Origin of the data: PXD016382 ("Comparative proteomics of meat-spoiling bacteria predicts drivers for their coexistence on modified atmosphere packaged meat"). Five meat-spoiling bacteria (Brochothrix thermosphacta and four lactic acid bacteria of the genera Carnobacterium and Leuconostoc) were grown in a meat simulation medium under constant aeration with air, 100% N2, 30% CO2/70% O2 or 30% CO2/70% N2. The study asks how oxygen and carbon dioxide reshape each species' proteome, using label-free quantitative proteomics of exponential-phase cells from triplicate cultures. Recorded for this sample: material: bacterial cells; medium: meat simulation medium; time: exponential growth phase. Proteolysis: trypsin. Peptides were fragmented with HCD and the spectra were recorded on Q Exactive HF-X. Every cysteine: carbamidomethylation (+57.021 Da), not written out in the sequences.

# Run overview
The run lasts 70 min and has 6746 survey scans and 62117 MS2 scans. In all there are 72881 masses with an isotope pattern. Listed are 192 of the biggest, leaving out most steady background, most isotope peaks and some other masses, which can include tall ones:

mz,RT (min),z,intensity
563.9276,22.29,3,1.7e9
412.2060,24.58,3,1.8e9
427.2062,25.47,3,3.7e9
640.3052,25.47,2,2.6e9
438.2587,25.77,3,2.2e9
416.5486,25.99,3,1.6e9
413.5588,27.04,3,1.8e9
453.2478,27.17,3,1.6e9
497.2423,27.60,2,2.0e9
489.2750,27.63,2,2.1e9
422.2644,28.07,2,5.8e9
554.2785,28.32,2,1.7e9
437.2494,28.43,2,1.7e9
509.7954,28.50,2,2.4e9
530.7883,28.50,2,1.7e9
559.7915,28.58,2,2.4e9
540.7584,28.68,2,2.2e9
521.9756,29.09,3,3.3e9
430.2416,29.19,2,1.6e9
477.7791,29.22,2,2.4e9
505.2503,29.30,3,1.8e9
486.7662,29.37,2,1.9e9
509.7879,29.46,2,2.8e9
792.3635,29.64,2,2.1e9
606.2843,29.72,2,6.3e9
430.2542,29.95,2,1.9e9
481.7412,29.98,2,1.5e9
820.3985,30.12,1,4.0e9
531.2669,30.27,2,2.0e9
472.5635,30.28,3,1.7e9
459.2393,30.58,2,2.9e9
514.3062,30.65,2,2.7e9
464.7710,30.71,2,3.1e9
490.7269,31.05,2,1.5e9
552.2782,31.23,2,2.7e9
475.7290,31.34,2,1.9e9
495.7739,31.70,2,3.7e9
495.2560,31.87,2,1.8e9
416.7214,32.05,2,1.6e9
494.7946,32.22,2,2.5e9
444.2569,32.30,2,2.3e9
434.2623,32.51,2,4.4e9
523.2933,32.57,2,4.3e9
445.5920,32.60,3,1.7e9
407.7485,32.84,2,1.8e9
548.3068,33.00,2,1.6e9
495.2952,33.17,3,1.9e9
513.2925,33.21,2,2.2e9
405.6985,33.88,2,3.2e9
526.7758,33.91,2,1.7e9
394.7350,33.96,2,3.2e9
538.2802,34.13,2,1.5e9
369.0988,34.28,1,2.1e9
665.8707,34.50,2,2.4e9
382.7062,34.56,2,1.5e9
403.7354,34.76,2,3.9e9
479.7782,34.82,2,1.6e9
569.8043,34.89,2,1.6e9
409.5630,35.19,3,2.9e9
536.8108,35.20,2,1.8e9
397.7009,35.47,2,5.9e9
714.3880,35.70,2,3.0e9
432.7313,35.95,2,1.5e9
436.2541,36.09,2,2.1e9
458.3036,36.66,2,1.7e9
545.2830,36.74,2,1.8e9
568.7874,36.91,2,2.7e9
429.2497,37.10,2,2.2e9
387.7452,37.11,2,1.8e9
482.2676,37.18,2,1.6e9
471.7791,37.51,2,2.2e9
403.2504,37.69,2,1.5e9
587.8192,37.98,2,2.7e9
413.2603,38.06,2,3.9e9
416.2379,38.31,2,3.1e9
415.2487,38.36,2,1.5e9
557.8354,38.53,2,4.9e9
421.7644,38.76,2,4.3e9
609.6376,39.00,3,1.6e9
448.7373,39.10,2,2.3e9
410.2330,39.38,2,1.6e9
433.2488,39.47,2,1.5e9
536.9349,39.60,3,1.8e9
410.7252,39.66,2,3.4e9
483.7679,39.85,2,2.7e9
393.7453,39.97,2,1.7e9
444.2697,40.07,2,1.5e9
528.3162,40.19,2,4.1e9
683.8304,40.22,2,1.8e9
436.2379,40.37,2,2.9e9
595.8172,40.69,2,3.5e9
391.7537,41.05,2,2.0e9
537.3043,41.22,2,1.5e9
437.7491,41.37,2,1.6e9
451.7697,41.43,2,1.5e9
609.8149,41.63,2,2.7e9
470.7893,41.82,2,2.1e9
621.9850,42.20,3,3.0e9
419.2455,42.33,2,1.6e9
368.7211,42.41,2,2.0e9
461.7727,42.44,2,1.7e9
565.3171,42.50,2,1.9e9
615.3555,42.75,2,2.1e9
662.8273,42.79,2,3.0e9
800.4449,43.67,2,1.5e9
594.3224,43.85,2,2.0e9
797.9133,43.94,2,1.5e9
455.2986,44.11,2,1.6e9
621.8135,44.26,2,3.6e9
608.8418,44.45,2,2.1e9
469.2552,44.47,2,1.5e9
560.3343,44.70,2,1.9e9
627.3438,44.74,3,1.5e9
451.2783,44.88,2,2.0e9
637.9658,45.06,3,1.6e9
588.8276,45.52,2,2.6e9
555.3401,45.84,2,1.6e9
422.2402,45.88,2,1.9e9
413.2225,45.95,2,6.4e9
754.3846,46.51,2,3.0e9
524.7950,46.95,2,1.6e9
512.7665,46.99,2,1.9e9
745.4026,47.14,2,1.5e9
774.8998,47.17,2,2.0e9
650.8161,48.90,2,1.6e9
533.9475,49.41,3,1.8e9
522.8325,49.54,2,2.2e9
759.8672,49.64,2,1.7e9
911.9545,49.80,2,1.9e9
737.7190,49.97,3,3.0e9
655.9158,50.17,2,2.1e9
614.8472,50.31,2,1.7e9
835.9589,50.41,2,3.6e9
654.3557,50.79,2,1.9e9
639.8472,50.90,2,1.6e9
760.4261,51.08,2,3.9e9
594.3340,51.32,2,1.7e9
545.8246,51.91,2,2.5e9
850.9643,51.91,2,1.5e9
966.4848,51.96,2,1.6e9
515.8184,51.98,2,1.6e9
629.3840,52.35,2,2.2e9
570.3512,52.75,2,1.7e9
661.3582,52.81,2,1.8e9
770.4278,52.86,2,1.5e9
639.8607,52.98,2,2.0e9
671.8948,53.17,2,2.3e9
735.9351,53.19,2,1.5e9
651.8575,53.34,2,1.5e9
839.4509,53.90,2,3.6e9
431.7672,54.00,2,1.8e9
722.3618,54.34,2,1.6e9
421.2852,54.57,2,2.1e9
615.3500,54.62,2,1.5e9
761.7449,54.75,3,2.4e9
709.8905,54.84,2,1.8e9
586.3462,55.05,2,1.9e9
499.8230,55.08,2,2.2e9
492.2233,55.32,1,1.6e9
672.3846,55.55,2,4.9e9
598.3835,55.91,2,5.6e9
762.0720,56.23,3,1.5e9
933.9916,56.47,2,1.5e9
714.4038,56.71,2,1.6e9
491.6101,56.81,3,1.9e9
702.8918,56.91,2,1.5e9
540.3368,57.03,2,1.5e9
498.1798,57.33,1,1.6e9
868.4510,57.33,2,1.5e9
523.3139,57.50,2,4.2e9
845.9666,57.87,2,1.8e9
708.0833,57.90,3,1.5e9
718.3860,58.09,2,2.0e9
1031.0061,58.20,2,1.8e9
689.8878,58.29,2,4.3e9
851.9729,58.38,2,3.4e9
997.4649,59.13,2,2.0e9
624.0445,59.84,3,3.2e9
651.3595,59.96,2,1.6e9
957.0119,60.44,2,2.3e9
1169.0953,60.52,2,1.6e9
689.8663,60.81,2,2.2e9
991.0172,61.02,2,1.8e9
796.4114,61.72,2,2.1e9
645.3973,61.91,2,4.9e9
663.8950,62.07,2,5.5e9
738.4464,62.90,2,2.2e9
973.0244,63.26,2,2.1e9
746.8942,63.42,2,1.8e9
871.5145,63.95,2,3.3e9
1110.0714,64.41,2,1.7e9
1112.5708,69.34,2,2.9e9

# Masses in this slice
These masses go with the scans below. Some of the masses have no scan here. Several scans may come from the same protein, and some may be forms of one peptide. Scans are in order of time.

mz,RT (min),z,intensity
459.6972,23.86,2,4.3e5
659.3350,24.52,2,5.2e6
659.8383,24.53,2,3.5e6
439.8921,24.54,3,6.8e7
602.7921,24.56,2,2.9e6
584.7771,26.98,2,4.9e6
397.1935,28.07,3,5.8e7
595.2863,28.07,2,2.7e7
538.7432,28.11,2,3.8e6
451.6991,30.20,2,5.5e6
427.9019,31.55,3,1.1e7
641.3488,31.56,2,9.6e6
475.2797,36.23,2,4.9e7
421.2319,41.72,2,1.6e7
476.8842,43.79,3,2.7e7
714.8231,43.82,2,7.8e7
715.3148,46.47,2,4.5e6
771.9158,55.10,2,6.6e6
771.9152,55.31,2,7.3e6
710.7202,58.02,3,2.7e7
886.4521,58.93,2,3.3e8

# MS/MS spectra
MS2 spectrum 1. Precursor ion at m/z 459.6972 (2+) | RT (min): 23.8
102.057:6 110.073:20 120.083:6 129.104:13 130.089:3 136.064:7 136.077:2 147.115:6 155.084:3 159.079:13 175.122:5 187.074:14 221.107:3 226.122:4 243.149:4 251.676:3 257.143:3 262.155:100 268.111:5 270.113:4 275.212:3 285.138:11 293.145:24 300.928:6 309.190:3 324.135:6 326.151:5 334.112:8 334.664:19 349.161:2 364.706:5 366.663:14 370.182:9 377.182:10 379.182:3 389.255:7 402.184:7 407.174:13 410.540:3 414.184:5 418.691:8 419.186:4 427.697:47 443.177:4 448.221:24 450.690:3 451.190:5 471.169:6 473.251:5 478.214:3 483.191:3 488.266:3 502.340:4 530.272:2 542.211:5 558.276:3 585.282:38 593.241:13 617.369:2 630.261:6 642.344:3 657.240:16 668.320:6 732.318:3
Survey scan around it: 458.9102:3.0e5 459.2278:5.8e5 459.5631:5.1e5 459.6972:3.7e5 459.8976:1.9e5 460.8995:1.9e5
What it could be:
1) DAM(ox)HADSR [firm]
Source protein: tRNA uridine(34) hydroxylase (trhO, A0A2R8A1M9)
Labelled peaks:
102.057 6 ?
110.073 20 Imm-H
120.083 6 ?
129.104 13 ?
130.089 3 ?
136.064 7 ?
136.077 2 ?
147.115 6 ?
155.084 3 ?
159.079 13 a2
175.122 5 y1
187.074 14 b2
221.107 3 ?
226.122 4 ?
243.149 4 ?
251.676 3 ?
257.143 3 ?
262.155 100 y2
268.111 5 ?
270.113 4 b3-CH4SO
275.212 3 ?
285.138 11 ?
293.145 24 y5²⁺
300.928 6 ?
309.190 3 ?
324.135 6 int. HAD
326.151 5 ?
334.112 8 b3
334.664 19 y6-CH4SO²⁺
349.161 2 ?
364.706 5 ?
366.663 14 y6²⁺
370.182 9 y7-CH4SO²⁺
377.182 10 y3
379.182 3 ?
389.255 7 ?
402.184 7 y7²⁺
407.174 13 b4-CH4SO
410.540 3 ?
414.184 5 ?
418.691 8 ?
419.186 4 ?
427.697 47 precursor-CH4SO²⁺
443.177 4 a4
448.221 24 y4
450.690 3 precursor-H2O²⁺
451.190 5 ?
471.169 6 b4
473.251 5 ?
478.214 3 b5-CH4SO
483.191 3 ?
488.266 3 ?
502.340 4 ?
530.272 2 ?
542.211 5 b5
558.276 3 ?
585.282 38 y5
593.241 13 b6-CH4SO
617.369 2 ?
630.261 6 ?
642.344 3 ?
657.240 16 b6
668.320 6 y6-CH4SO
732.318 3 y6

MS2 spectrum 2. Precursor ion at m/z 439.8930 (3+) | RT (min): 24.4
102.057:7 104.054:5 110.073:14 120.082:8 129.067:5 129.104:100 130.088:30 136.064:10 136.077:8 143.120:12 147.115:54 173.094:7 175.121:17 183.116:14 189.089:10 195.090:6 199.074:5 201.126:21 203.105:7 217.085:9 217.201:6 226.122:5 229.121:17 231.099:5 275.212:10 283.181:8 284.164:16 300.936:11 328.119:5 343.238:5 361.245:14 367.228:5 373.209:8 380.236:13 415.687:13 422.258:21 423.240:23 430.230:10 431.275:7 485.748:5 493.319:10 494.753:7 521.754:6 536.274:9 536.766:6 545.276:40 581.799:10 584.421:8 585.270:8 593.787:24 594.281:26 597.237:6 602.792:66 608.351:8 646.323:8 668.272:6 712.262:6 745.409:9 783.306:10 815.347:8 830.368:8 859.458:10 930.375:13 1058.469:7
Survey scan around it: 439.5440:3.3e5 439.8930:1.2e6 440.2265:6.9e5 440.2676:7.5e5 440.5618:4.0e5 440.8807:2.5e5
What it could be:
1) IDTENHDAFKK [firm]
Source protein: tRNA uridine(34) hydroxylase (trhO, A0A2R8A1M9)
Labelled peaks:
102.057 7 Imm-E
104.054 5 ?
110.073 14 Imm-H
120.082 8 Imm-F
129.067 5 ?
129.104 100 y1-H2O
130.088 30 y1-NH3
136.064 10 ?
136.077 8 ?
143.120 12 ?
147.115 54 y1
173.094 7 ?
175.121 17 ?
183.116 14 ?
189.089 10 int. DT-CO
195.090 6 ?
199.074 5 int. DT-H2O
201.126 21 a2
203.105 7 int. TE-CO
217.085 9 int. DT
217.201 6 ?
226.122 5 ?
229.121 17 b2
231.099 5 int. TE
275.212 10 y2
283.181 8 ?
284.164 16 ?
300.936 11 ?
328.119 5 ?
343.238 5 ?
361.245 14 ?
367.228 5 ?
373.209 8 y6²⁺
380.236 13 ?
415.687 13 ?
422.258 21 ?
423.240 23 ?
430.230 10 y7²⁺
431.275 7 ?
485.748 5 y8-H2O²⁺
493.319 10 y4
494.753 7 y8²⁺
521.754 6 ?
536.274 9 y9-H2O²⁺
536.766 6 y9-NH3²⁺
545.276 40 y9²⁺
581.799 10 ?
584.421 8 ?
585.270 8 ?
593.787 24 y10-H2O²⁺
594.281 26 y10-NH3²⁺
597.237 6 ?
602.792 66 y10²⁺
608.351 8 y5
646.323 8 ?
668.272 6 ?
712.262 6 ?
745.409 9 y6
783.306 10 ?
815.347 8 ?
830.368 8 ?
859.458 10 y7
930.375 13 ?
1058.469 7 ?

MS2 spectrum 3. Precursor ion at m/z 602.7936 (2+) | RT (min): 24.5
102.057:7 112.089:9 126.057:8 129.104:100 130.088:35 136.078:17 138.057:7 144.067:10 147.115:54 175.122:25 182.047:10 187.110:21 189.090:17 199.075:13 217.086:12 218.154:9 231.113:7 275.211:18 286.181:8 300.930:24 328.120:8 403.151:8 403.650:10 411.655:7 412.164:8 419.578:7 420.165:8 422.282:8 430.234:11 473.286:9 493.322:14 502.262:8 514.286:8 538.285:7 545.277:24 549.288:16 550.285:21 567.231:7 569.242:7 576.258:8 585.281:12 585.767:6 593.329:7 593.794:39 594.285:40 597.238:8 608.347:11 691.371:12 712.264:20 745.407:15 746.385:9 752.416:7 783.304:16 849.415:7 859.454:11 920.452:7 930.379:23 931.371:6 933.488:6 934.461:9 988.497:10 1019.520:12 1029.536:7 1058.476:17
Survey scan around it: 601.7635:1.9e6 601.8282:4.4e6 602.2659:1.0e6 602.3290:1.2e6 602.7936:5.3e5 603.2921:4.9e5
Compared with scan 2, this peptide measures about 113.08 Da lighter. The two peak together, so the shorter may have broken off the longer in the ion source. The peaks in common include that scan's y1, y2, y4, y5, y6, y7, y7²⁺ and y9²⁺.
What it could be:
1) DTENHDAFKK [firm]
Source protein: tRNA uridine(34) hydroxylase (trhO, A0A2R8A1M9)
Labelled peaks:
102.057 7 Imm-E
112.089 9 ?
126.057 8 ?
129.104 100 y1-H2O
130.088 35 y1-NH3
136.078 17 ?
138.057 7 ?
144.067 10 ?
147.115 54 y1
175.122 25 ?
182.047 10 ?
187.110 21 ?
189.090 17 a2
199.075 13 b2-H2O
217.086 12 b2
218.154 9 ?
231.113 7 ?
275.211 18 y2
286.181 8 ?
300.930 24 ?
328.120 8 b3-H2O
403.151 8 ?
403.650 10 ?
411.655 7 ?
412.164 8 ?
419.578 7 ?
420.165 8 ?
422.282 8 y3
430.234 11 y7²⁺
473.286 9 ?
493.322 14 y4
502.262 8 ?
514.286 8 ?
538.285 7 ?
545.277 24 y9²⁺
549.288 16 ?
550.285 21 ?
567.231 7 ?
569.242 7 a5
576.258 8 ?
585.281 12 ?
585.767 6 ?
593.329 7 ?
593.794 39 precursor-H2O²⁺
594.285 40 precursor-NH3²⁺
597.238 8 b5
608.347 11 y5
691.371 12 ?
712.264 20 b6
745.407 15 y6
746.385 9 ?
752.416 7 ?
783.304 16 b7
849.415 7 ?
859.454 11 y7
920.452 7 ?
930.379 23 b8
931.371 6 ?
933.488 6 ?
934.461 9 ?
988.497 10 y8
1019.520 12 ?
1029.536 7 ?
1058.476 17 b9

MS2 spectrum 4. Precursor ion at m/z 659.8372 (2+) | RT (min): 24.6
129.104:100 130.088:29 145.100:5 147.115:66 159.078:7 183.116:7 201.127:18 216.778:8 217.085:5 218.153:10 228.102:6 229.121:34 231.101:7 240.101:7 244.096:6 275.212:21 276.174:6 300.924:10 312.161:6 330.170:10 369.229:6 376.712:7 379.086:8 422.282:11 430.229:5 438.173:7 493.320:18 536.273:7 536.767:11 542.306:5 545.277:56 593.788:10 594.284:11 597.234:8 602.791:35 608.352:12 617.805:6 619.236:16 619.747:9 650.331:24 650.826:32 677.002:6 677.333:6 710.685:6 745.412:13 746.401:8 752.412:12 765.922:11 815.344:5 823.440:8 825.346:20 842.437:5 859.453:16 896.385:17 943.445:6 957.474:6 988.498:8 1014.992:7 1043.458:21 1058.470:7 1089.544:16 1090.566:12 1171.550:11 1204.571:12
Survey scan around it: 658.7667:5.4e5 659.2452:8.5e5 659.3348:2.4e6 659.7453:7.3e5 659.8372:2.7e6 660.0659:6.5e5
What it could be:
1) IDTENHDAFKK isolated at M+1 [firm]
Source protein: tRNA uridine(34) hydroxylase (trhO, A0A2R8A1M9)
Labelled peaks:
129.104 100 y1-H2O
130.088 29 y1-NH3
145.100 5 ?
147.115 66 y1
159.078 7 ?
183.116 7 ?
201.127 18 a2
216.778 8 ?
217.085 5 int. DT
218.153 10 ?
228.102 6 ?
229.121 34 b2
231.101 7 int. TE
240.101 7 ?
244.096 6 int. EN
275.212 21 y2
276.174 6 int. FK
300.924 10 ?
312.161 6 b3-H2O
330.170 10 b3
369.229 6 ?
376.712 7 ?
379.086 8 ?
422.282 11 y3
430.229 5 y7²⁺
438.173 7 ?
493.320 18 y4
536.273 7 y9-H2O²⁺
536.767 11 y9-NH3²⁺
542.306 5 ?
545.277 56 y9²⁺
593.788 10 y10-H2O²⁺
594.284 11 y10-NH3²⁺
597.234 8 ?
602.791 35 y10²⁺
608.352 12 y5
617.805 6 ?
619.236 16 ?
619.747 9 ?
650.331 24 precursor-H2O²⁺
650.826 32 precursor-NH3²⁺
677.002 6 ?
677.333 6 ?
710.685 6 ?
745.412 13 y6
746.401 8 ?
752.412 12 ?
765.922 11 ?
815.344 5 ?
823.440 8 ?
825.346 20 b7
842.437 5 ?
859.453 16 y7
896.385 17 b8
943.445 6 ?
957.474 6 ?
988.498 8 y8
1014.992 7 ?
1043.458 21 b9
1058.470 7 ?
1089.544 16 y9
1090.566 12 ?
1171.550 11 b10
1204.571 12 y10

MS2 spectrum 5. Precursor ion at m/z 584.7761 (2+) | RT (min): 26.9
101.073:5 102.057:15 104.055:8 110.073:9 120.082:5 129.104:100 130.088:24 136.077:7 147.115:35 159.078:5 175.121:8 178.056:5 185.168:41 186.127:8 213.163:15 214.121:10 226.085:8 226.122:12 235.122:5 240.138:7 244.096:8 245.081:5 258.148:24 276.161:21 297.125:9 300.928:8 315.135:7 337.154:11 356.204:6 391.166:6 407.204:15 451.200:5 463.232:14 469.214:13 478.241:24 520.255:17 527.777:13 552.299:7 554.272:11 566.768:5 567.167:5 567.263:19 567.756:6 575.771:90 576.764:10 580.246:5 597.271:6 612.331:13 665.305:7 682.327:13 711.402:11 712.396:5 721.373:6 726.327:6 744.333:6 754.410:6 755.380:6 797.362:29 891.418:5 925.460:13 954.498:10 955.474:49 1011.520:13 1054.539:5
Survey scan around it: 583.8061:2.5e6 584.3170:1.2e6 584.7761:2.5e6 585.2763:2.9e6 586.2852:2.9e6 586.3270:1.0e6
What it could be:
1) ENKDQFMEK [firm]
Source protein: tRNA uridine(34) hydroxylase (trhO, A0A2R8A1M9)
Labelled peaks:
101.073 5 Imm-Q
102.057 15 a1
104.055 8 Imm-M
110.073 9 ?
120.082 5 Imm-F
129.104 100 y1-H2O
130.088 24 y1-NH3
136.077 7 ?
147.115 35 y1
159.078 5 ?
175.121 8 ?
178.056 5 ?
185.168 41 ?
186.127 8 ?
213.163 15 ?
214.121 10 ?
226.085 8 b2-H2O
226.122 12 ?
235.122 5 ?
240.138 7 ?
244.096 8 b2
245.081 5 ?
258.148 24 y2-H2O
276.161 21 y2
297.125 9 ?
300.928 8 ?
315.135 7 ?
337.154 11 ?
356.204 6 ?
391.166 6 int. DQF
407.204 15 y3
451.200 5 ?
463.232 14 y7²⁺
469.214 13 b4-H2O
478.241 24 ?
520.255 17 y8²⁺
527.777 13 ?
552.299 7 ?
554.272 11 y4
566.768 5 ?
567.167 5 ?
567.263 19 ?
567.756 6 ?
575.771 90 precursor-H2O²⁺
576.764 10 ?
580.246 5 ?
597.271 6 b5-H2O
612.331 13 ?
665.305 7 y5-NH3
682.327 13 y5
711.402 11 ?
712.396 5 ?
721.373 6 ?
726.327 6 ?
744.333 6 ?
754.410 6 ?
755.380 6 ?
797.362 29 y6
891.418 5 ?
925.460 13 y7
954.498 10 ?
955.474 49 ?
1011.520 13 ?
1054.539 5 ?

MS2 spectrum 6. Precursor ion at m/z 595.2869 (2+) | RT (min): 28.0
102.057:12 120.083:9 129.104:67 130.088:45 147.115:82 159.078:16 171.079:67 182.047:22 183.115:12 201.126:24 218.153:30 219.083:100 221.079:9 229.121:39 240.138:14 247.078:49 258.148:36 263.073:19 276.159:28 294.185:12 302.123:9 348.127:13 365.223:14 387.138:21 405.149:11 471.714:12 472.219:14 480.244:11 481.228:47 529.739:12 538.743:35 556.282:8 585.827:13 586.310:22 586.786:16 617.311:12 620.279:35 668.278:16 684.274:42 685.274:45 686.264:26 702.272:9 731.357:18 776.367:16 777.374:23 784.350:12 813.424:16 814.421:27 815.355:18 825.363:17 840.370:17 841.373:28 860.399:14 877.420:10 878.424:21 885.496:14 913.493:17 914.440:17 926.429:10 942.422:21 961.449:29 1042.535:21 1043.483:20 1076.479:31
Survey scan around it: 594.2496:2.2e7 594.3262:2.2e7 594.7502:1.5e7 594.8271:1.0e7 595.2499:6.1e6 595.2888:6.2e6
Compared with scan 2, the neutral mass is about 128.10 Da lighter. Recurring here: scan 2's b2 and y1. Moved by the same mass, divided by the ion's charge: that scan's y4 to 365.223 (y3 here), y6 to 617.311 (y5 here), y7 to 731.357 (y6 here), y9²⁺ to 481.228 (y8²⁺ here), y10²⁺ to 538.743 (y9²⁺ here).
What it could be:
1) IDTENHDAFK [firm]
Source protein: tRNA uridine(34) hydroxylase (trhO, A0A2R8A1M9)
Labelled peaks:
102.057 12 Imm-E
120.083 9 Imm-F
129.104 67 y1-H2O
130.088 45 y1-NH3
147.115 82 y1
159.078 16 ?
171.079 67 ?
182.047 22 ?
183.115 12 ?
201.126 24 a2
218.153 30 ?
219.083 100 ?
221.079 9 ?
229.121 39 b2
240.138 14 ?
247.078 49 ?
258.148 36 ?
263.073 19 ?
276.159 28 ?
294.185 12 y2
302.123 9 ?
348.127 13 ?
365.223 14 y3
387.138 21 ?
405.149 11 ?
471.714 12 ?
472.219 14 y8-H2O²⁺
480.244 11 ?
481.228 47 y8²⁺
529.739 12 y9-H2O²⁺
538.743 35 y9²⁺
556.282 8 ?
585.827 13 ?
586.310 22 ?
586.786 16 ?
617.311 12 y5
620.279 35 ?
668.278 16 ?
684.274 42 ?
685.274 45 ?
686.264 26 ?
702.272 9 ?
731.357 18 y6
776.367 16 ?
777.374 23 ?
784.350 12 ?
813.424 16 ?
814.421 27 ?
815.355 18 ?
825.363 17 ?
840.370 17 ?
841.373 28 ?
860.399 14 y7
877.420 10 ?
878.424 21 ?
885.496 14 ?
913.493 17 ?
914.440 17 ?
926.429 10 ?
942.422 21 ?
961.449 29 y8
1042.535 21 ?
1043.483 20 ?
1076.479 31 y9
Probably mixed in: DMTGVGM(ox)M(ox)DAK, 2+, precursor 594.25. Ions: y2 = 218.153; b2 = 247.078; b3 = 348.127; b4 = 405.149; y6 = 684.274; y8 = 840.370

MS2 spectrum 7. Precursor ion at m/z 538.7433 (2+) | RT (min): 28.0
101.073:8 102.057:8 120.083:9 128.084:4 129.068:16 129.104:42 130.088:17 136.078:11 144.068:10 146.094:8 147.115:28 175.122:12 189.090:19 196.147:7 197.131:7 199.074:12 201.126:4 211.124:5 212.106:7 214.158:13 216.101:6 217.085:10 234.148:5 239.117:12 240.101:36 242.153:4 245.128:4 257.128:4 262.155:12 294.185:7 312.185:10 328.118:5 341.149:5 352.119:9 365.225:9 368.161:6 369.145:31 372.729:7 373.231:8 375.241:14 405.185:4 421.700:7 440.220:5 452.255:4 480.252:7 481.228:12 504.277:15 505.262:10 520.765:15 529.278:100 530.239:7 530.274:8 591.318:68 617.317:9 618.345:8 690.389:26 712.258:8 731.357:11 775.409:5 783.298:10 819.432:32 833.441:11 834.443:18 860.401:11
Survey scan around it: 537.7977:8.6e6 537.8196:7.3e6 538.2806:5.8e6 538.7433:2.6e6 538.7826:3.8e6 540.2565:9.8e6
Against scan 6, the neutral mass is about 113.09 Da lighter. The two peak together, so the shorter may have broken off the longer in the ion source. Shared peaks include that scan's y1, y2, y3, y5, y6, y7 and y8²⁺.
What it could be:
1) DTENHDAFK [firm]
Source protein: tRNA uridine(34) hydroxylase (trhO, A0A2R8A1M9)
Labelled peaks:
101.073 8 ?
102.057 8 Imm-E
120.083 9 Imm-F
128.084 4 ?
129.068 16 ?
129.104 42 y1-H2O
130.088 17 y1-NH3
136.078 11 ?
144.068 10 ?
146.094 8 ?
147.115 28 y1
175.122 12 ?
189.090 19 a2
196.147 7 ?
197.131 7 ?
199.074 12 b2-H2O
201.126 4 ?
211.124 5 ?
212.106 7 ?
214.158 13 ?
216.101 6 ?
217.085 10 b2
234.148 5 ?
239.117 12 ?
240.101 36 ?
242.153 4 ?
245.128 4 ?
257.128 4 ?
262.155 12 ?
294.185 7 y2
312.185 10 ?
328.118 5 b3-H2O
341.149 5 ?
352.119 9 ?
365.225 9 y3
368.161 6 ?
369.145 31 ?
372.729 7 ?
373.231 8 ?
375.241 14 ?
405.185 4 ?
421.700 7 y7-H2O²⁺
440.220 5 ?
452.255 4 ?
480.252 7 y4
481.228 12 y8²⁺
504.277 15 ?
505.262 10 ?
520.765 15 ?
529.278 100 ?
530.239 7 ?
530.274 8 ?
591.318 68 ?
617.317 9 y5
618.345 8 ?
690.389 26 ?
712.258 8 b6
731.357 11 y6
775.409 5 ?
783.298 10 b7
819.432 32 ?
833.441 11 ?
834.443 18 ?
860.401 11 y7

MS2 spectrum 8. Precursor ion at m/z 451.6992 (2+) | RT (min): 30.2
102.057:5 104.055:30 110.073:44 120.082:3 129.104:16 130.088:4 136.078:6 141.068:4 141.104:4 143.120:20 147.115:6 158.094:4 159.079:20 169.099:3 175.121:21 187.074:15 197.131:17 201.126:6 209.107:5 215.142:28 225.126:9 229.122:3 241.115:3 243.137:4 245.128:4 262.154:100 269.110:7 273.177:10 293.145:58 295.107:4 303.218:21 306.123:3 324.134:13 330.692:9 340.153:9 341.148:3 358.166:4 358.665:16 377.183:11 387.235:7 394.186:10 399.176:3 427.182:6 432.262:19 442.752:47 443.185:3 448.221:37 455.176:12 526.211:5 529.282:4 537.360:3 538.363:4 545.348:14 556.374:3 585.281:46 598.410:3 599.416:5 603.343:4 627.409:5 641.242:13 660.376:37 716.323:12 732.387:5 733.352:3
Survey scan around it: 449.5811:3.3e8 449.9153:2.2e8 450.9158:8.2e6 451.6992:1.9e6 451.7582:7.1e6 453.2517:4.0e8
Compared with scan 1, this peptide measures about 16.00 Da lighter. Recurring here: that scan's b2, y1, y2, y3, y4, y5 and y5²⁺. Moved by the same mass, divided by the ion's charge: scan 1's b4 to 455.176, b5 to 526.211, b6 to 641.242, y6 to 716.323, y6²⁺ to 358.665.
What it could be:
1) DAMHADSR [firm]
Source protein: tRNA uridine(34) hydroxylase (trhO, A0A2R8A1M9)
Labelled peaks:
102.057 5 ?
104.055 30 Imm-M
110.073 44 Imm-H
120.082 3 ?
129.104 16 ?
130.088 4 ?
136.078 6 ?
141.068 4 ?
141.104 4 ?
143.120 20 ?
147.115 6 ?
158.094 4 y1-NH3
159.079 20 a2
169.099 3 ?
175.121 21 y1
187.074 15 b2
197.131 17 ?
201.126 6 ?
209.107 5 int. HA
215.142 28 ?
225.126 9 ?
229.122 3 ?
241.115 3 int. MH-CO
243.137 4 ?
245.128 4 y2-NH3
262.154 100 y2
269.110 7 int. MH
273.177 10 ?
293.145 58 y5²⁺
295.107 4 ?
303.218 21 ?
306.123 3 ?
324.134 13 int. HAD
330.692 9 ?
340.153 9 ?
341.148 3 ?
358.166 4 ?
358.665 16 y6²⁺
377.183 11 y3
387.235 7 ?
394.186 10 y7²⁺
399.176 3 ?
427.182 6 a4
432.262 19 ?
442.752 47 ?
443.185 3 precursor-NH3²⁺
448.221 37 y4
455.176 12 b4
526.211 5 b5
529.282 4 ?
537.360 3 ?
538.363 4 ?
545.348 14 ?
556.374 3 ?
585.281 46 y5
598.410 3 ?
599.416 5 ?
603.343 4 ?
627.409 5 ?
641.242 13 b6
660.376 37 ?
716.323 12 y6
732.387 5 ?
733.352 3 ?

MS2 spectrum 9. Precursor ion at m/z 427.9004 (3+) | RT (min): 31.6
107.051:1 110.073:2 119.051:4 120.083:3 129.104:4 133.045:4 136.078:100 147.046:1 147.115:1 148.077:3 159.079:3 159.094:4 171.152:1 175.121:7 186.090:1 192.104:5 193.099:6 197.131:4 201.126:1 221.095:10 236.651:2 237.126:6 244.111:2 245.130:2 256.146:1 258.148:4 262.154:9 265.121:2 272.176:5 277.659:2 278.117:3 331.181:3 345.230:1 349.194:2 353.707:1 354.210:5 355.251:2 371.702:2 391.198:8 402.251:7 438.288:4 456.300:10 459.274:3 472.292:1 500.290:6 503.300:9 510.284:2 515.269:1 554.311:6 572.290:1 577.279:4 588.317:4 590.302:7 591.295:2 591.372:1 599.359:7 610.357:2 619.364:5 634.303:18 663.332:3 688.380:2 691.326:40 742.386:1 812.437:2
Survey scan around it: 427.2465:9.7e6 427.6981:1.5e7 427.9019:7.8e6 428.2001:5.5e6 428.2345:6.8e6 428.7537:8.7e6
What it could be:
1) RVVTYCTGGIR [firm]
Source protein: tRNA uridine(34) hydroxylase (trhO, A0A2R8A1M9)
Labelled peaks:
107.051 1 ?
110.073 2 ?
119.051 4 ?
120.083 3 b2-NH3²⁺
129.104 4 ?
133.045 4 Imm-C(cam)
136.078 100 Imm-Y
147.046 1 ?
147.115 1 ?
148.077 3 ?
159.079 3 ?
159.094 4 ?
171.152 1 ?
175.121 7 y1
186.090 1 ?
192.104 5 ?
193.099 6 ?
197.131 4 ?
201.126 1 ?
221.095 10 ?
236.651 2 ?
237.126 6 ?
244.111 2 ?
245.130 2 ?
256.146 1 ?
258.148 4 ?
262.154 9 ?
265.121 2 ?
272.176 5 ?
277.659 2 ?
278.117 3 ?
331.181 3 ?
345.230 1 y3
349.194 2 ?
353.707 1 ?
354.210 5 ?
355.251 2 b3
371.702 2 ?
391.198 8 ?
402.251 7 y4
438.288 4 b4-H2O
456.300 10 b4
459.274 3 ?
472.292 1 ?
500.290 6 ?
503.300 9 y5
510.284 2 ?
515.269 1 ?
554.311 6 ?
572.290 1 ?
577.279 4 ?
588.317 4 ?
590.302 7 ?
591.295 2 ?
591.372 1 a5
599.359 7 ?
610.357 2 ?
619.364 5 b5
634.303 18 ?
663.332 3 y6
688.380 2 ?
691.326 40 ?
742.386 1 ?
812.437 2 ?
Probably mixed in: YGGWESR, 2+, precursor 427.70. Ions: b2 = 221.095; y2 = 262.154; b3 = 278.117; y3 = 391.198; y4 = 577.279; y5 = 634.303; y6 = 691.326

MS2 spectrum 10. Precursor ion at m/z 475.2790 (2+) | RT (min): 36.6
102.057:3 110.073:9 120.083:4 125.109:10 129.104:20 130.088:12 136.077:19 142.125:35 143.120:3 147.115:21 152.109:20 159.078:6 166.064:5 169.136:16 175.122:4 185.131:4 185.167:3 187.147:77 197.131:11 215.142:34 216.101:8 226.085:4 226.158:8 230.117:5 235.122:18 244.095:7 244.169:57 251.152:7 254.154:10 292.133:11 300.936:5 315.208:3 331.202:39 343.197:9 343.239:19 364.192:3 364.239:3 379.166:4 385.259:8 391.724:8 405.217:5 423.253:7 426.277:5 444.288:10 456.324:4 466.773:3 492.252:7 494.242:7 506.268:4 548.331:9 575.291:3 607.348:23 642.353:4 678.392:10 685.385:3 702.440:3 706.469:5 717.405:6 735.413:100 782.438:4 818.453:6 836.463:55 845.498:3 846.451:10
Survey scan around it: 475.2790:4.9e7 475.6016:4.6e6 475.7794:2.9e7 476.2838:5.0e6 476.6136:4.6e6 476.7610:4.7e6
What it could be:
1) LTGAYLSPK [firm]
Source protein: tRNA uridine(34) hydroxylase (trhO, A0A2R8A1M9)
Labelled peaks:
102.057 3 ?
110.073 9 ?
120.083 4 ?
125.109 10 ?
129.104 20 y1-H2O
130.088 12 y1-NH3
136.077 19 Imm-Y
142.125 35 ?
143.120 3 ?
147.115 21 y1
152.109 20 ?
159.078 6 int. TG
166.064 5 ?
169.136 16 ?
175.122 4 ?
185.131 4 ?
185.167 3 ?
187.147 77 a2
197.131 11 b2-H2O
215.142 34 b2
216.101 8 ?
226.085 4 ?
226.158 8 y2-H2O
230.117 5 int. TGA
235.122 18 ?
244.095 7 ?
244.169 57 y2
251.152 7 ?
254.154 10 b3-H2O
292.133 11 int. GAY
300.936 5 ?
315.208 3 ?
331.202 39 y3
343.197 9 ?
343.239 19 ?
364.192 3 int. YLS
364.239 3 ?
379.166 4 ?
385.259 8 ?
391.724 8 ?
405.217 5 int. GAYL
423.253 7 ?
426.277 5 y4-H2O
444.288 10 y4
456.324 4 ?
466.773 3 ?
492.252 7 ?
494.242 7 ?
506.268 4 b5
548.331 9 ?
575.291 3 ?
607.348 23 y5
642.353 4 ?
678.392 10 y6
685.385 3 ?
702.440 3 ?
706.469 5 ?
717.405 6 y7-H2O
735.413 100 y7
782.438 4 ?
818.453 6 y8-H2O
836.463 55 y8
845.498 3 ?
846.451 10 ?

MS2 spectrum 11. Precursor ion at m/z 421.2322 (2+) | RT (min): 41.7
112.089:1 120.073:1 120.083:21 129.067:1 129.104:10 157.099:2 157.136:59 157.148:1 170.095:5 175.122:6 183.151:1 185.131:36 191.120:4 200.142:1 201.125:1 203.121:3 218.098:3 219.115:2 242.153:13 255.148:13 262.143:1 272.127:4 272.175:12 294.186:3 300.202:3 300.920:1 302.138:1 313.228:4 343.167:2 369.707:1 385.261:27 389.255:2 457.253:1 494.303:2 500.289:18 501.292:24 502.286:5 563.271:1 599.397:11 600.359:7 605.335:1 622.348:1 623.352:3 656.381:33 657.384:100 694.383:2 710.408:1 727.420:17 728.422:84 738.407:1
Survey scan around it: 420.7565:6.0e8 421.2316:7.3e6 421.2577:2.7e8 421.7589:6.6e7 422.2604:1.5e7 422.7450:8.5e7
What it could be:
1) FAETVFK [good]
Source protein: tRNA uridine(34) hydroxylase (trhO, A0A2R8A1M9)
Labelled peaks:
112.089 1 ?
120.073 1 ?
120.083 21 Imm-F
129.067 1 ?
129.104 10 y1-H2O
157.099 2 ?
157.136 59 ?
157.148 1 ?
170.095 5 ?
175.122 6 ?
183.151 1 ?
185.131 36 ?
191.120 4 a2
200.142 1 ?
201.125 1 ?
203.121 3 ?
218.098 3 ?
219.115 2 b2
242.153 13 ?
255.148 13 ?
262.143 1 ?
272.127 4 ?
272.175 12 ?
294.186 3 y2
300.202 3 ?
300.920 1 ?
302.138 1 ?
313.228 4 ?
343.167 2 ?
369.707 1 ?
385.261 27 ?
389.255 2 ?
457.253 1 ?
494.303 2 y4
500.289 18 ?
501.292 24 ?
502.286 5 ?
563.271 1 ?
599.397 11 ?
600.359 7 ?
605.335 1 y5-H2O
622.348 1 ?
623.352 3 y5
656.381 33 ?
657.384 100 ?
694.383 2 y6
710.408 1 ?
727.420 17 ?
728.422 84 ?
738.407 1 ?
Probably mixed in: IAGVDIPR, 2+, precursor 420.76. Ions: y1 = 175.122; b2 = 185.131; b3 = 242.153; y2 = 272.175; y3 = 385.261; y4 = 500.289; y6 = 656.381; y7 = 727.420

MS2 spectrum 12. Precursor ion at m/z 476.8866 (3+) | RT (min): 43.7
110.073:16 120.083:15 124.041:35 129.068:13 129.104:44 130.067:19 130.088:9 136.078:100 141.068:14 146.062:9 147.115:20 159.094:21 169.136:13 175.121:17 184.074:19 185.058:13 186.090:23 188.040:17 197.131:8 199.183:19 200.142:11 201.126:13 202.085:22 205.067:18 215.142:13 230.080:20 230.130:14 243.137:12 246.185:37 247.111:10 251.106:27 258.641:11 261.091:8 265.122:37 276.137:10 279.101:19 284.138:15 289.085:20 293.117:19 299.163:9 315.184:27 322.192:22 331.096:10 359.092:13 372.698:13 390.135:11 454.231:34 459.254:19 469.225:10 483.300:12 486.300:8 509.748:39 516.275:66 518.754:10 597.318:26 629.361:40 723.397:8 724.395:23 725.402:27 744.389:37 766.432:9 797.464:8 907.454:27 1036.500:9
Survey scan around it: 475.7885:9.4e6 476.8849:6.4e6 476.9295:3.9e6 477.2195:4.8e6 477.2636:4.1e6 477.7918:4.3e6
What it could be:
1) NDYEYDLGHFR [firm]
Source protein: tRNA uridine(34) hydroxylase (trhO, A0A2R8A1M9)
Labelled peaks:
110.073 16 Imm-H
120.083 15 Imm-F
124.041 35 ?
129.068 13 ?
129.104 44 ?
130.067 19 ?
130.088 9 ?
136.078 100 Imm-Y
141.068 14 ?
146.062 9 ?
147.115 20 ?
159.094 21 ?
169.136 13 ?
175.121 17 y1
184.074 19 ?
185.058 13 ?
186.090 23 ?
188.040 17 ?
197.131 8 ?
199.183 19 ?
200.142 11 ?
201.126 13 ?
202.085 22 a2
205.067 18 ?
215.142 13 ?
230.080 20 b2
230.130 14 y3²⁺
243.137 12 ?
246.185 37 ?
247.111 10 ?
251.106 27 int. DY-CO
258.641 11 y4²⁺
261.091 8 ?
265.122 37 int. YE-CO
276.137 10 ?
279.101 19 int. DY
284.138 15 ?
289.085 20 ?
293.117 19 int. YE
299.163 9 ?
315.184 27 y5²⁺
322.192 22 y2
331.096 10 ?
359.092 13 ?
372.698 13 y6²⁺
390.135 11 ?
454.231 34 y7²⁺
459.254 19 y3
469.225 10 ?
483.300 12 ?
486.300 8 ?
509.748 39 y8-H2O²⁺
516.275 66 y4
518.754 10 y8²⁺
597.318 26 ?
629.361 40 y5
723.397 8 ?
724.395 23 ?
725.402 27 ?
744.389 37 y6
766.432 9 ?
797.464 8 ?
907.454 27 y7
1036.500 9 y8

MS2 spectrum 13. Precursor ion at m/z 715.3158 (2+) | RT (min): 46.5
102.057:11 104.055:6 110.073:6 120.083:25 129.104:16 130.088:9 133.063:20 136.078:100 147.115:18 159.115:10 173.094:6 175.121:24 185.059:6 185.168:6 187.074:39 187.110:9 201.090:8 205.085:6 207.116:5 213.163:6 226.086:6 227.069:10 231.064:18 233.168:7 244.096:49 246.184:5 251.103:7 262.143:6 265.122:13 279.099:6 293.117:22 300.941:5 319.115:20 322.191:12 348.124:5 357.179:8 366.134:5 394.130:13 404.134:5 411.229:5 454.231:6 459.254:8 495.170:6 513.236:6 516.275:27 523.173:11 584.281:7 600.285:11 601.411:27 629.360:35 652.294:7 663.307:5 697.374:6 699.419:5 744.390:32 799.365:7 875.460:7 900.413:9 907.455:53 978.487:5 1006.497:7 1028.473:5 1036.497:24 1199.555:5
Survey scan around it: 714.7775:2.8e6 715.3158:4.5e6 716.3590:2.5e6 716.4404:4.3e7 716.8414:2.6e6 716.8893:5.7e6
Compared with scan 12, this peptide measures about 0.98 Da heavier. Shared peaks include scan 12's y2, y3, y4, y5, y6, y7, y7²⁺ and y8. Shifted by that mass: scan 12's b2 to 231.064.
What it could be:
1) N(deam)DYEYDLGHFR [firm]
Source protein: tRNA uridine(34) hydroxylase (trhO, A0A2R8A1M9)
Labelled peaks:
102.057 11 Imm-E
104.055 6 ?
110.073 6 Imm-H
120.083 25 Imm-F
129.104 16 ?
130.088 9 ?
133.063 20 ?
136.078 100 Imm-Y
147.115 18 ?
159.115 10 ?
173.094 6 ?
175.121 24 y1
185.059 6 ?
185.168 6 ?
187.074 39 ?
187.110 9 ?
201.090 8 ?
205.085 6 ?
207.116 5 ?
213.163 6 ?
226.086 6 ?
227.069 10 ?
231.064 18 b2
233.168 7 ?
244.096 49 ?
246.184 5 ?
251.103 7 ?
262.143 6 ?
265.122 13 int. YE-CO
279.099 6 int. DY
293.117 22 int. YE
300.941 5 ?
319.115 20 ?
322.191 12 y2
348.124 5 ?
357.179 8 ?
366.134 5 a3
394.130 13 b3
404.134 5 ?
411.229 5 ?
454.231 6 y7²⁺
459.254 8 y3
495.170 6 ?
513.236 6 ?
516.275 27 y4
523.173 11 b4
584.281 7 ?
600.285 11 y9²⁺
601.411 27 ?
629.360 35 y5
652.294 7 ?
663.307 5 ?
697.374 6 ?
699.419 5 ?
744.390 32 y6
799.365 7 ?
875.460 7 ?
900.413 9 ?
907.455 53 y7
978.487 5 ?
1006.497 7 ?
1028.473 5 ?
1036.497 24 y8
1199.555 5 y9

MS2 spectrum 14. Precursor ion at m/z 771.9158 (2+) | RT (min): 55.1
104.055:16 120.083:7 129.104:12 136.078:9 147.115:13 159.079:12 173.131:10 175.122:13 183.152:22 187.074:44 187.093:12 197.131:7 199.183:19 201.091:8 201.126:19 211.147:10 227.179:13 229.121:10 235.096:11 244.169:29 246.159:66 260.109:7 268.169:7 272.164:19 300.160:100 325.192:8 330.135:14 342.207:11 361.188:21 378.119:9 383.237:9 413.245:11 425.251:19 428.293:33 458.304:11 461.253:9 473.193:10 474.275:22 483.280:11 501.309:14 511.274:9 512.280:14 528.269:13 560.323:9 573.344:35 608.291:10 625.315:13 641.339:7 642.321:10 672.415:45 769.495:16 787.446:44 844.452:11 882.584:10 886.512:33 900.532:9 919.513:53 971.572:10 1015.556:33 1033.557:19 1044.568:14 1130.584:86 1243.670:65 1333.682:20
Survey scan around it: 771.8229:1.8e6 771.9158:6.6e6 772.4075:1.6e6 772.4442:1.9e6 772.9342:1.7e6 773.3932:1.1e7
What it could be:
1) DAILDEDVVVIDAR [firm]
Source protein: tRNA uridine(34) hydroxylase (trhO, A0A2R8A1M9)
Labelled peaks:
104.055 16 ?
120.083 7 ?
129.104 12 ?
136.078 9 ?
147.115 13 ?
159.079 12 a2
173.131 10 ?
175.122 13 y1
183.152 22 ?
187.074 44 b2
187.093 12 ?
197.131 7 ?
199.183 19 int. IL-CO
201.091 8 ?
201.126 19 int. LD-CO
211.147 10 ?
227.179 13 int. IL
229.121 10 int. LD
235.096 11 ?
244.169 29 ?
246.159 66 y2
260.109 7 ?
268.169 7 ?
272.164 19 a3
300.160 100 b3
325.192 8 ?
330.135 14 ?
342.207 11 int. ILD
361.188 21 y3
378.119 9 ?
383.237 9 ?
413.245 11 b4
425.251 19 ?
428.293 33 ?
458.304 11 ?
461.253 9 ?
473.193 10 int. LDED
474.275 22 y4
483.280 11 ?
501.309 14 ?
511.274 9 ?
512.280 14 ?
528.269 13 b5
560.323 9 ?
573.344 35 y5
608.291 10 ?
625.315 13 ?
641.339 7 ?
642.321 10 ?
672.415 45 y6
769.495 16 ?
787.446 44 ?
844.452 11 ?
882.584 10 ?
886.512 33 y8
900.532 9 ?
919.513 53 ?
971.572 10 ?
1015.556 33 y9
1033.557 19 ?
1044.568 14 ?
1130.584 86 y10
1243.670 65 y11
1333.682 20 ?
Probably mixed in: EAELQAIPFDPAIK, 2+, precursor 771.43. Ions: y1 = 147.115; b2 = 201.091; b3 = 330.135; y4 = 428.293; b6 = 642.321; y7 = 787.446; y8 = 900.532; y9 = 971.572

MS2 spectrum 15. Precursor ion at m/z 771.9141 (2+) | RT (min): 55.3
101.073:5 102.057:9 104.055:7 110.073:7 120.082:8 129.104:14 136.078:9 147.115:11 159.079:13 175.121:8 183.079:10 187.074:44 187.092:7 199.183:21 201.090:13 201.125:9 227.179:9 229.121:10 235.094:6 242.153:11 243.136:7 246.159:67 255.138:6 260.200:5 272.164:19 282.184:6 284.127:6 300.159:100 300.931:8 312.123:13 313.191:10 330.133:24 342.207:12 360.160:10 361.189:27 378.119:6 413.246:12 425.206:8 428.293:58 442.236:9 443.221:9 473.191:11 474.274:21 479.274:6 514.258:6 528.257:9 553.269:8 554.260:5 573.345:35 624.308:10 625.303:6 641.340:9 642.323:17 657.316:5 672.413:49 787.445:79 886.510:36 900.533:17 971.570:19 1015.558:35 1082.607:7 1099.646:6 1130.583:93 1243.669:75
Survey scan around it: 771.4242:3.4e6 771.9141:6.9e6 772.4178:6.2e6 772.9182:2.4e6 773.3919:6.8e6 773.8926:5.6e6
The same precursor as scan 14 and at about the same time. Recurring here: that scan's y3, y4, y5, y6, y8, y9, y10 and y11.
What it could be:
1) DAILDEDVVVIDAR [good]
Source protein: tRNA uridine(34) hydroxylase (trhO, A0A2R8A1M9)
Labelled peaks:
101.073 5 ?
102.057 9 Imm-E
104.055 7 ?
110.073 7 ?
120.082 8 ?
129.104 14 ?
136.078 9 ?
147.115 11 ?
159.079 13 a2
175.121 8 y1
183.079 10 ?
187.074 44 b2
187.092 7 ?
199.183 21 int. IL-CO
201.090 13 ?
201.125 9 int. LD-CO
227.179 9 int. IL
229.121 10 int. LD
235.094 6 ?
242.153 11 ?
243.136 7 ?
246.159 67 y2
255.138 6 ?
260.200 5 ?
272.164 19 a3
282.184 6 ?
284.127 6 ?
300.159 100 b3
300.931 8 ?
312.123 13 ?
313.191 10 ?
330.133 24 ?
342.207 12 int. ILD
360.160 10 ?
361.189 27 y3
378.119 6 ?
413.246 12 b4
425.206 8 ?
428.293 58 ?
442.236 9 ?
443.221 9 ?
473.191 11 int. LDED
474.274 21 y4
479.274 6 ?
514.258 6 ?
528.257 9 ?
553.269 8 ?
554.260 5 ?
573.345 35 y5
624.308 10 ?
625.303 6 ?
641.340 9 ?
642.323 17 ?
657.316 5 b6
672.413 49 y6
787.445 79 ?
886.510 36 y8
900.533 17 ?
971.570 19 ?
1015.558 35 y9
1082.607 7 ?
1099.646 6 ?
1130.583 93 y10
1243.669 75 y11
Probably mixed in: EAELQAIPFDPAIK, 2+, precursor 771.43. Ions: y1 = 147.115; b2 = 201.090; y2 = 260.200; b3 = 330.133; y4 = 428.293; b4 = 443.221; b6 = 642.323; y7 = 787.445; y8 = 900.533; y9 = 971.570

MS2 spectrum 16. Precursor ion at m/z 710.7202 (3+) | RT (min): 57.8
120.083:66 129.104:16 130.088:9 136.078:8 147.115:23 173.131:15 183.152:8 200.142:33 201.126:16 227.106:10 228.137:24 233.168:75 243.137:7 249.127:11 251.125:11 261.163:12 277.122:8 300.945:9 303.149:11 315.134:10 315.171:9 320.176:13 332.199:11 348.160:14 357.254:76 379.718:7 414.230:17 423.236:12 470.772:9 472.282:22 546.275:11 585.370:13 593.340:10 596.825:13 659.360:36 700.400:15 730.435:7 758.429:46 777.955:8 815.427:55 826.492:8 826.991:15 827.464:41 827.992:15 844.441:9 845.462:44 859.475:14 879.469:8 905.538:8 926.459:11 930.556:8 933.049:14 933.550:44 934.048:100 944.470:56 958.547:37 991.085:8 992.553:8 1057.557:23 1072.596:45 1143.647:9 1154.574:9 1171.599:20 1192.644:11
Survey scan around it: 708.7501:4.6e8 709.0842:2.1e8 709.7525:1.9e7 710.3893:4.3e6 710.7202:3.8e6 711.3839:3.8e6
What it could be:
1) YRPELVSLNLEDDIDPLK isolated at M+1 [firm]
Source protein: tRNA uridine(34) hydroxylase (trhO, A0A2R8A1M9)
Labelled peaks:
120.083 66 ?
129.104 16 y1-H2O
130.088 9 y1-NH3
136.078 8 Imm-Y
147.115 23 y1
173.131 15 int. SL-CO
183.152 8 ?
200.142 33 int. LN-CO
201.126 16 int. SL
227.106 10 int. PE
228.137 24 int. LN
233.168 75 ?
243.137 7 int. EL
249.127 11 ?
251.125 11 ?
261.163 12 ?
277.122 8 ?
300.945 9 ?
303.149 11 b2-NH3
315.134 10 ?
315.171 9 int. SLN
320.176 13 b2
332.199 11 ?
348.160 14 ?
357.254 76 y3
379.718 7 b6²⁺
414.230 17 b7-H2O²⁺
423.236 12 b7²⁺
470.772 9 b8-H2O²⁺
472.282 22 y4
546.275 11 b4
585.370 13 y5
593.340 10 b10²⁺
596.825 13 ?
659.360 36 b5
700.400 15 y6
730.435 7 a6
758.429 46 b6
777.955 8 ?
815.427 55 y7
826.492 8 ?
826.991 15 ?
827.464 41 ?
827.992 15 ?
844.441 9 ?
845.462 44 b7
859.475 14 ?
879.469 8 ?
905.538 8 ?
926.459 11 y8-H2O
930.556 8 a8
933.049 14 ?
933.550 44 ?
934.048 100 ?
944.470 56 y8
958.547 37 b8
991.085 8 ?
992.553 8 ?
1057.557 23 y9
1072.596 45 b9
1143.647 9 ?
1154.574 9 y10-NH3
1171.599 20 y10
1192.644 11 ?

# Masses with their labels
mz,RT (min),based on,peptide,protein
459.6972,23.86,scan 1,DAM(ox)HADSR,trhO
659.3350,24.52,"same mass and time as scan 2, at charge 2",IDTENHDAFKK,trhO
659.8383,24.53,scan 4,IDTENHDAFKK isolated at M+1,trhO
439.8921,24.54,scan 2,IDTENHDAFKK,trhO
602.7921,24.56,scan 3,DTENHDAFKK,trhO
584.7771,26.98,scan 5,ENKDQFMEK,trhO
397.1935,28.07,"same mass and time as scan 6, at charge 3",IDTENHDAFK,trhO
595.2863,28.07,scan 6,IDTENHDAFK,trhO
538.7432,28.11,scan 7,DTENHDAFK,trhO
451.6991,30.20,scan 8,DAMHADSR,trhO
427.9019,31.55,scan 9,RVVTYCTGGIR,trhO
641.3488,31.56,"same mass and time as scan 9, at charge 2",RVVTYCTGGIR,trhO
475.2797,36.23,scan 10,LTGAYLSPK,trhO
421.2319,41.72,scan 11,FAETVFK,trhO
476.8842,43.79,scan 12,NDYEYDLGHFR,trhO
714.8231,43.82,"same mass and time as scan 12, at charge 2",NDYEYDLGHFR,trhO
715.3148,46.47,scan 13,N(deam)DYEYDLGHFR,trhO
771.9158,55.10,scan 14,DAILDEDVVVIDAR,trhO
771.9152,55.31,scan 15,DAILDEDVVVIDAR,trhO
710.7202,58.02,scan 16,YRPELVSLNLEDDIDPLK isolated at M+1,trhO
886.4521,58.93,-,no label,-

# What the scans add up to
- Scans 1, 2, 3, 4, 5, 6, 7, 8, 9, 10, 11, 12, 13, 14, 15 and 16: 12 peptides of tRNA uridine(34) hydroxylase (trhO, A0A2R8A1M9). These scans cover residues 62-87, 92-118, 122-146 and 165-184 of its 321 residues.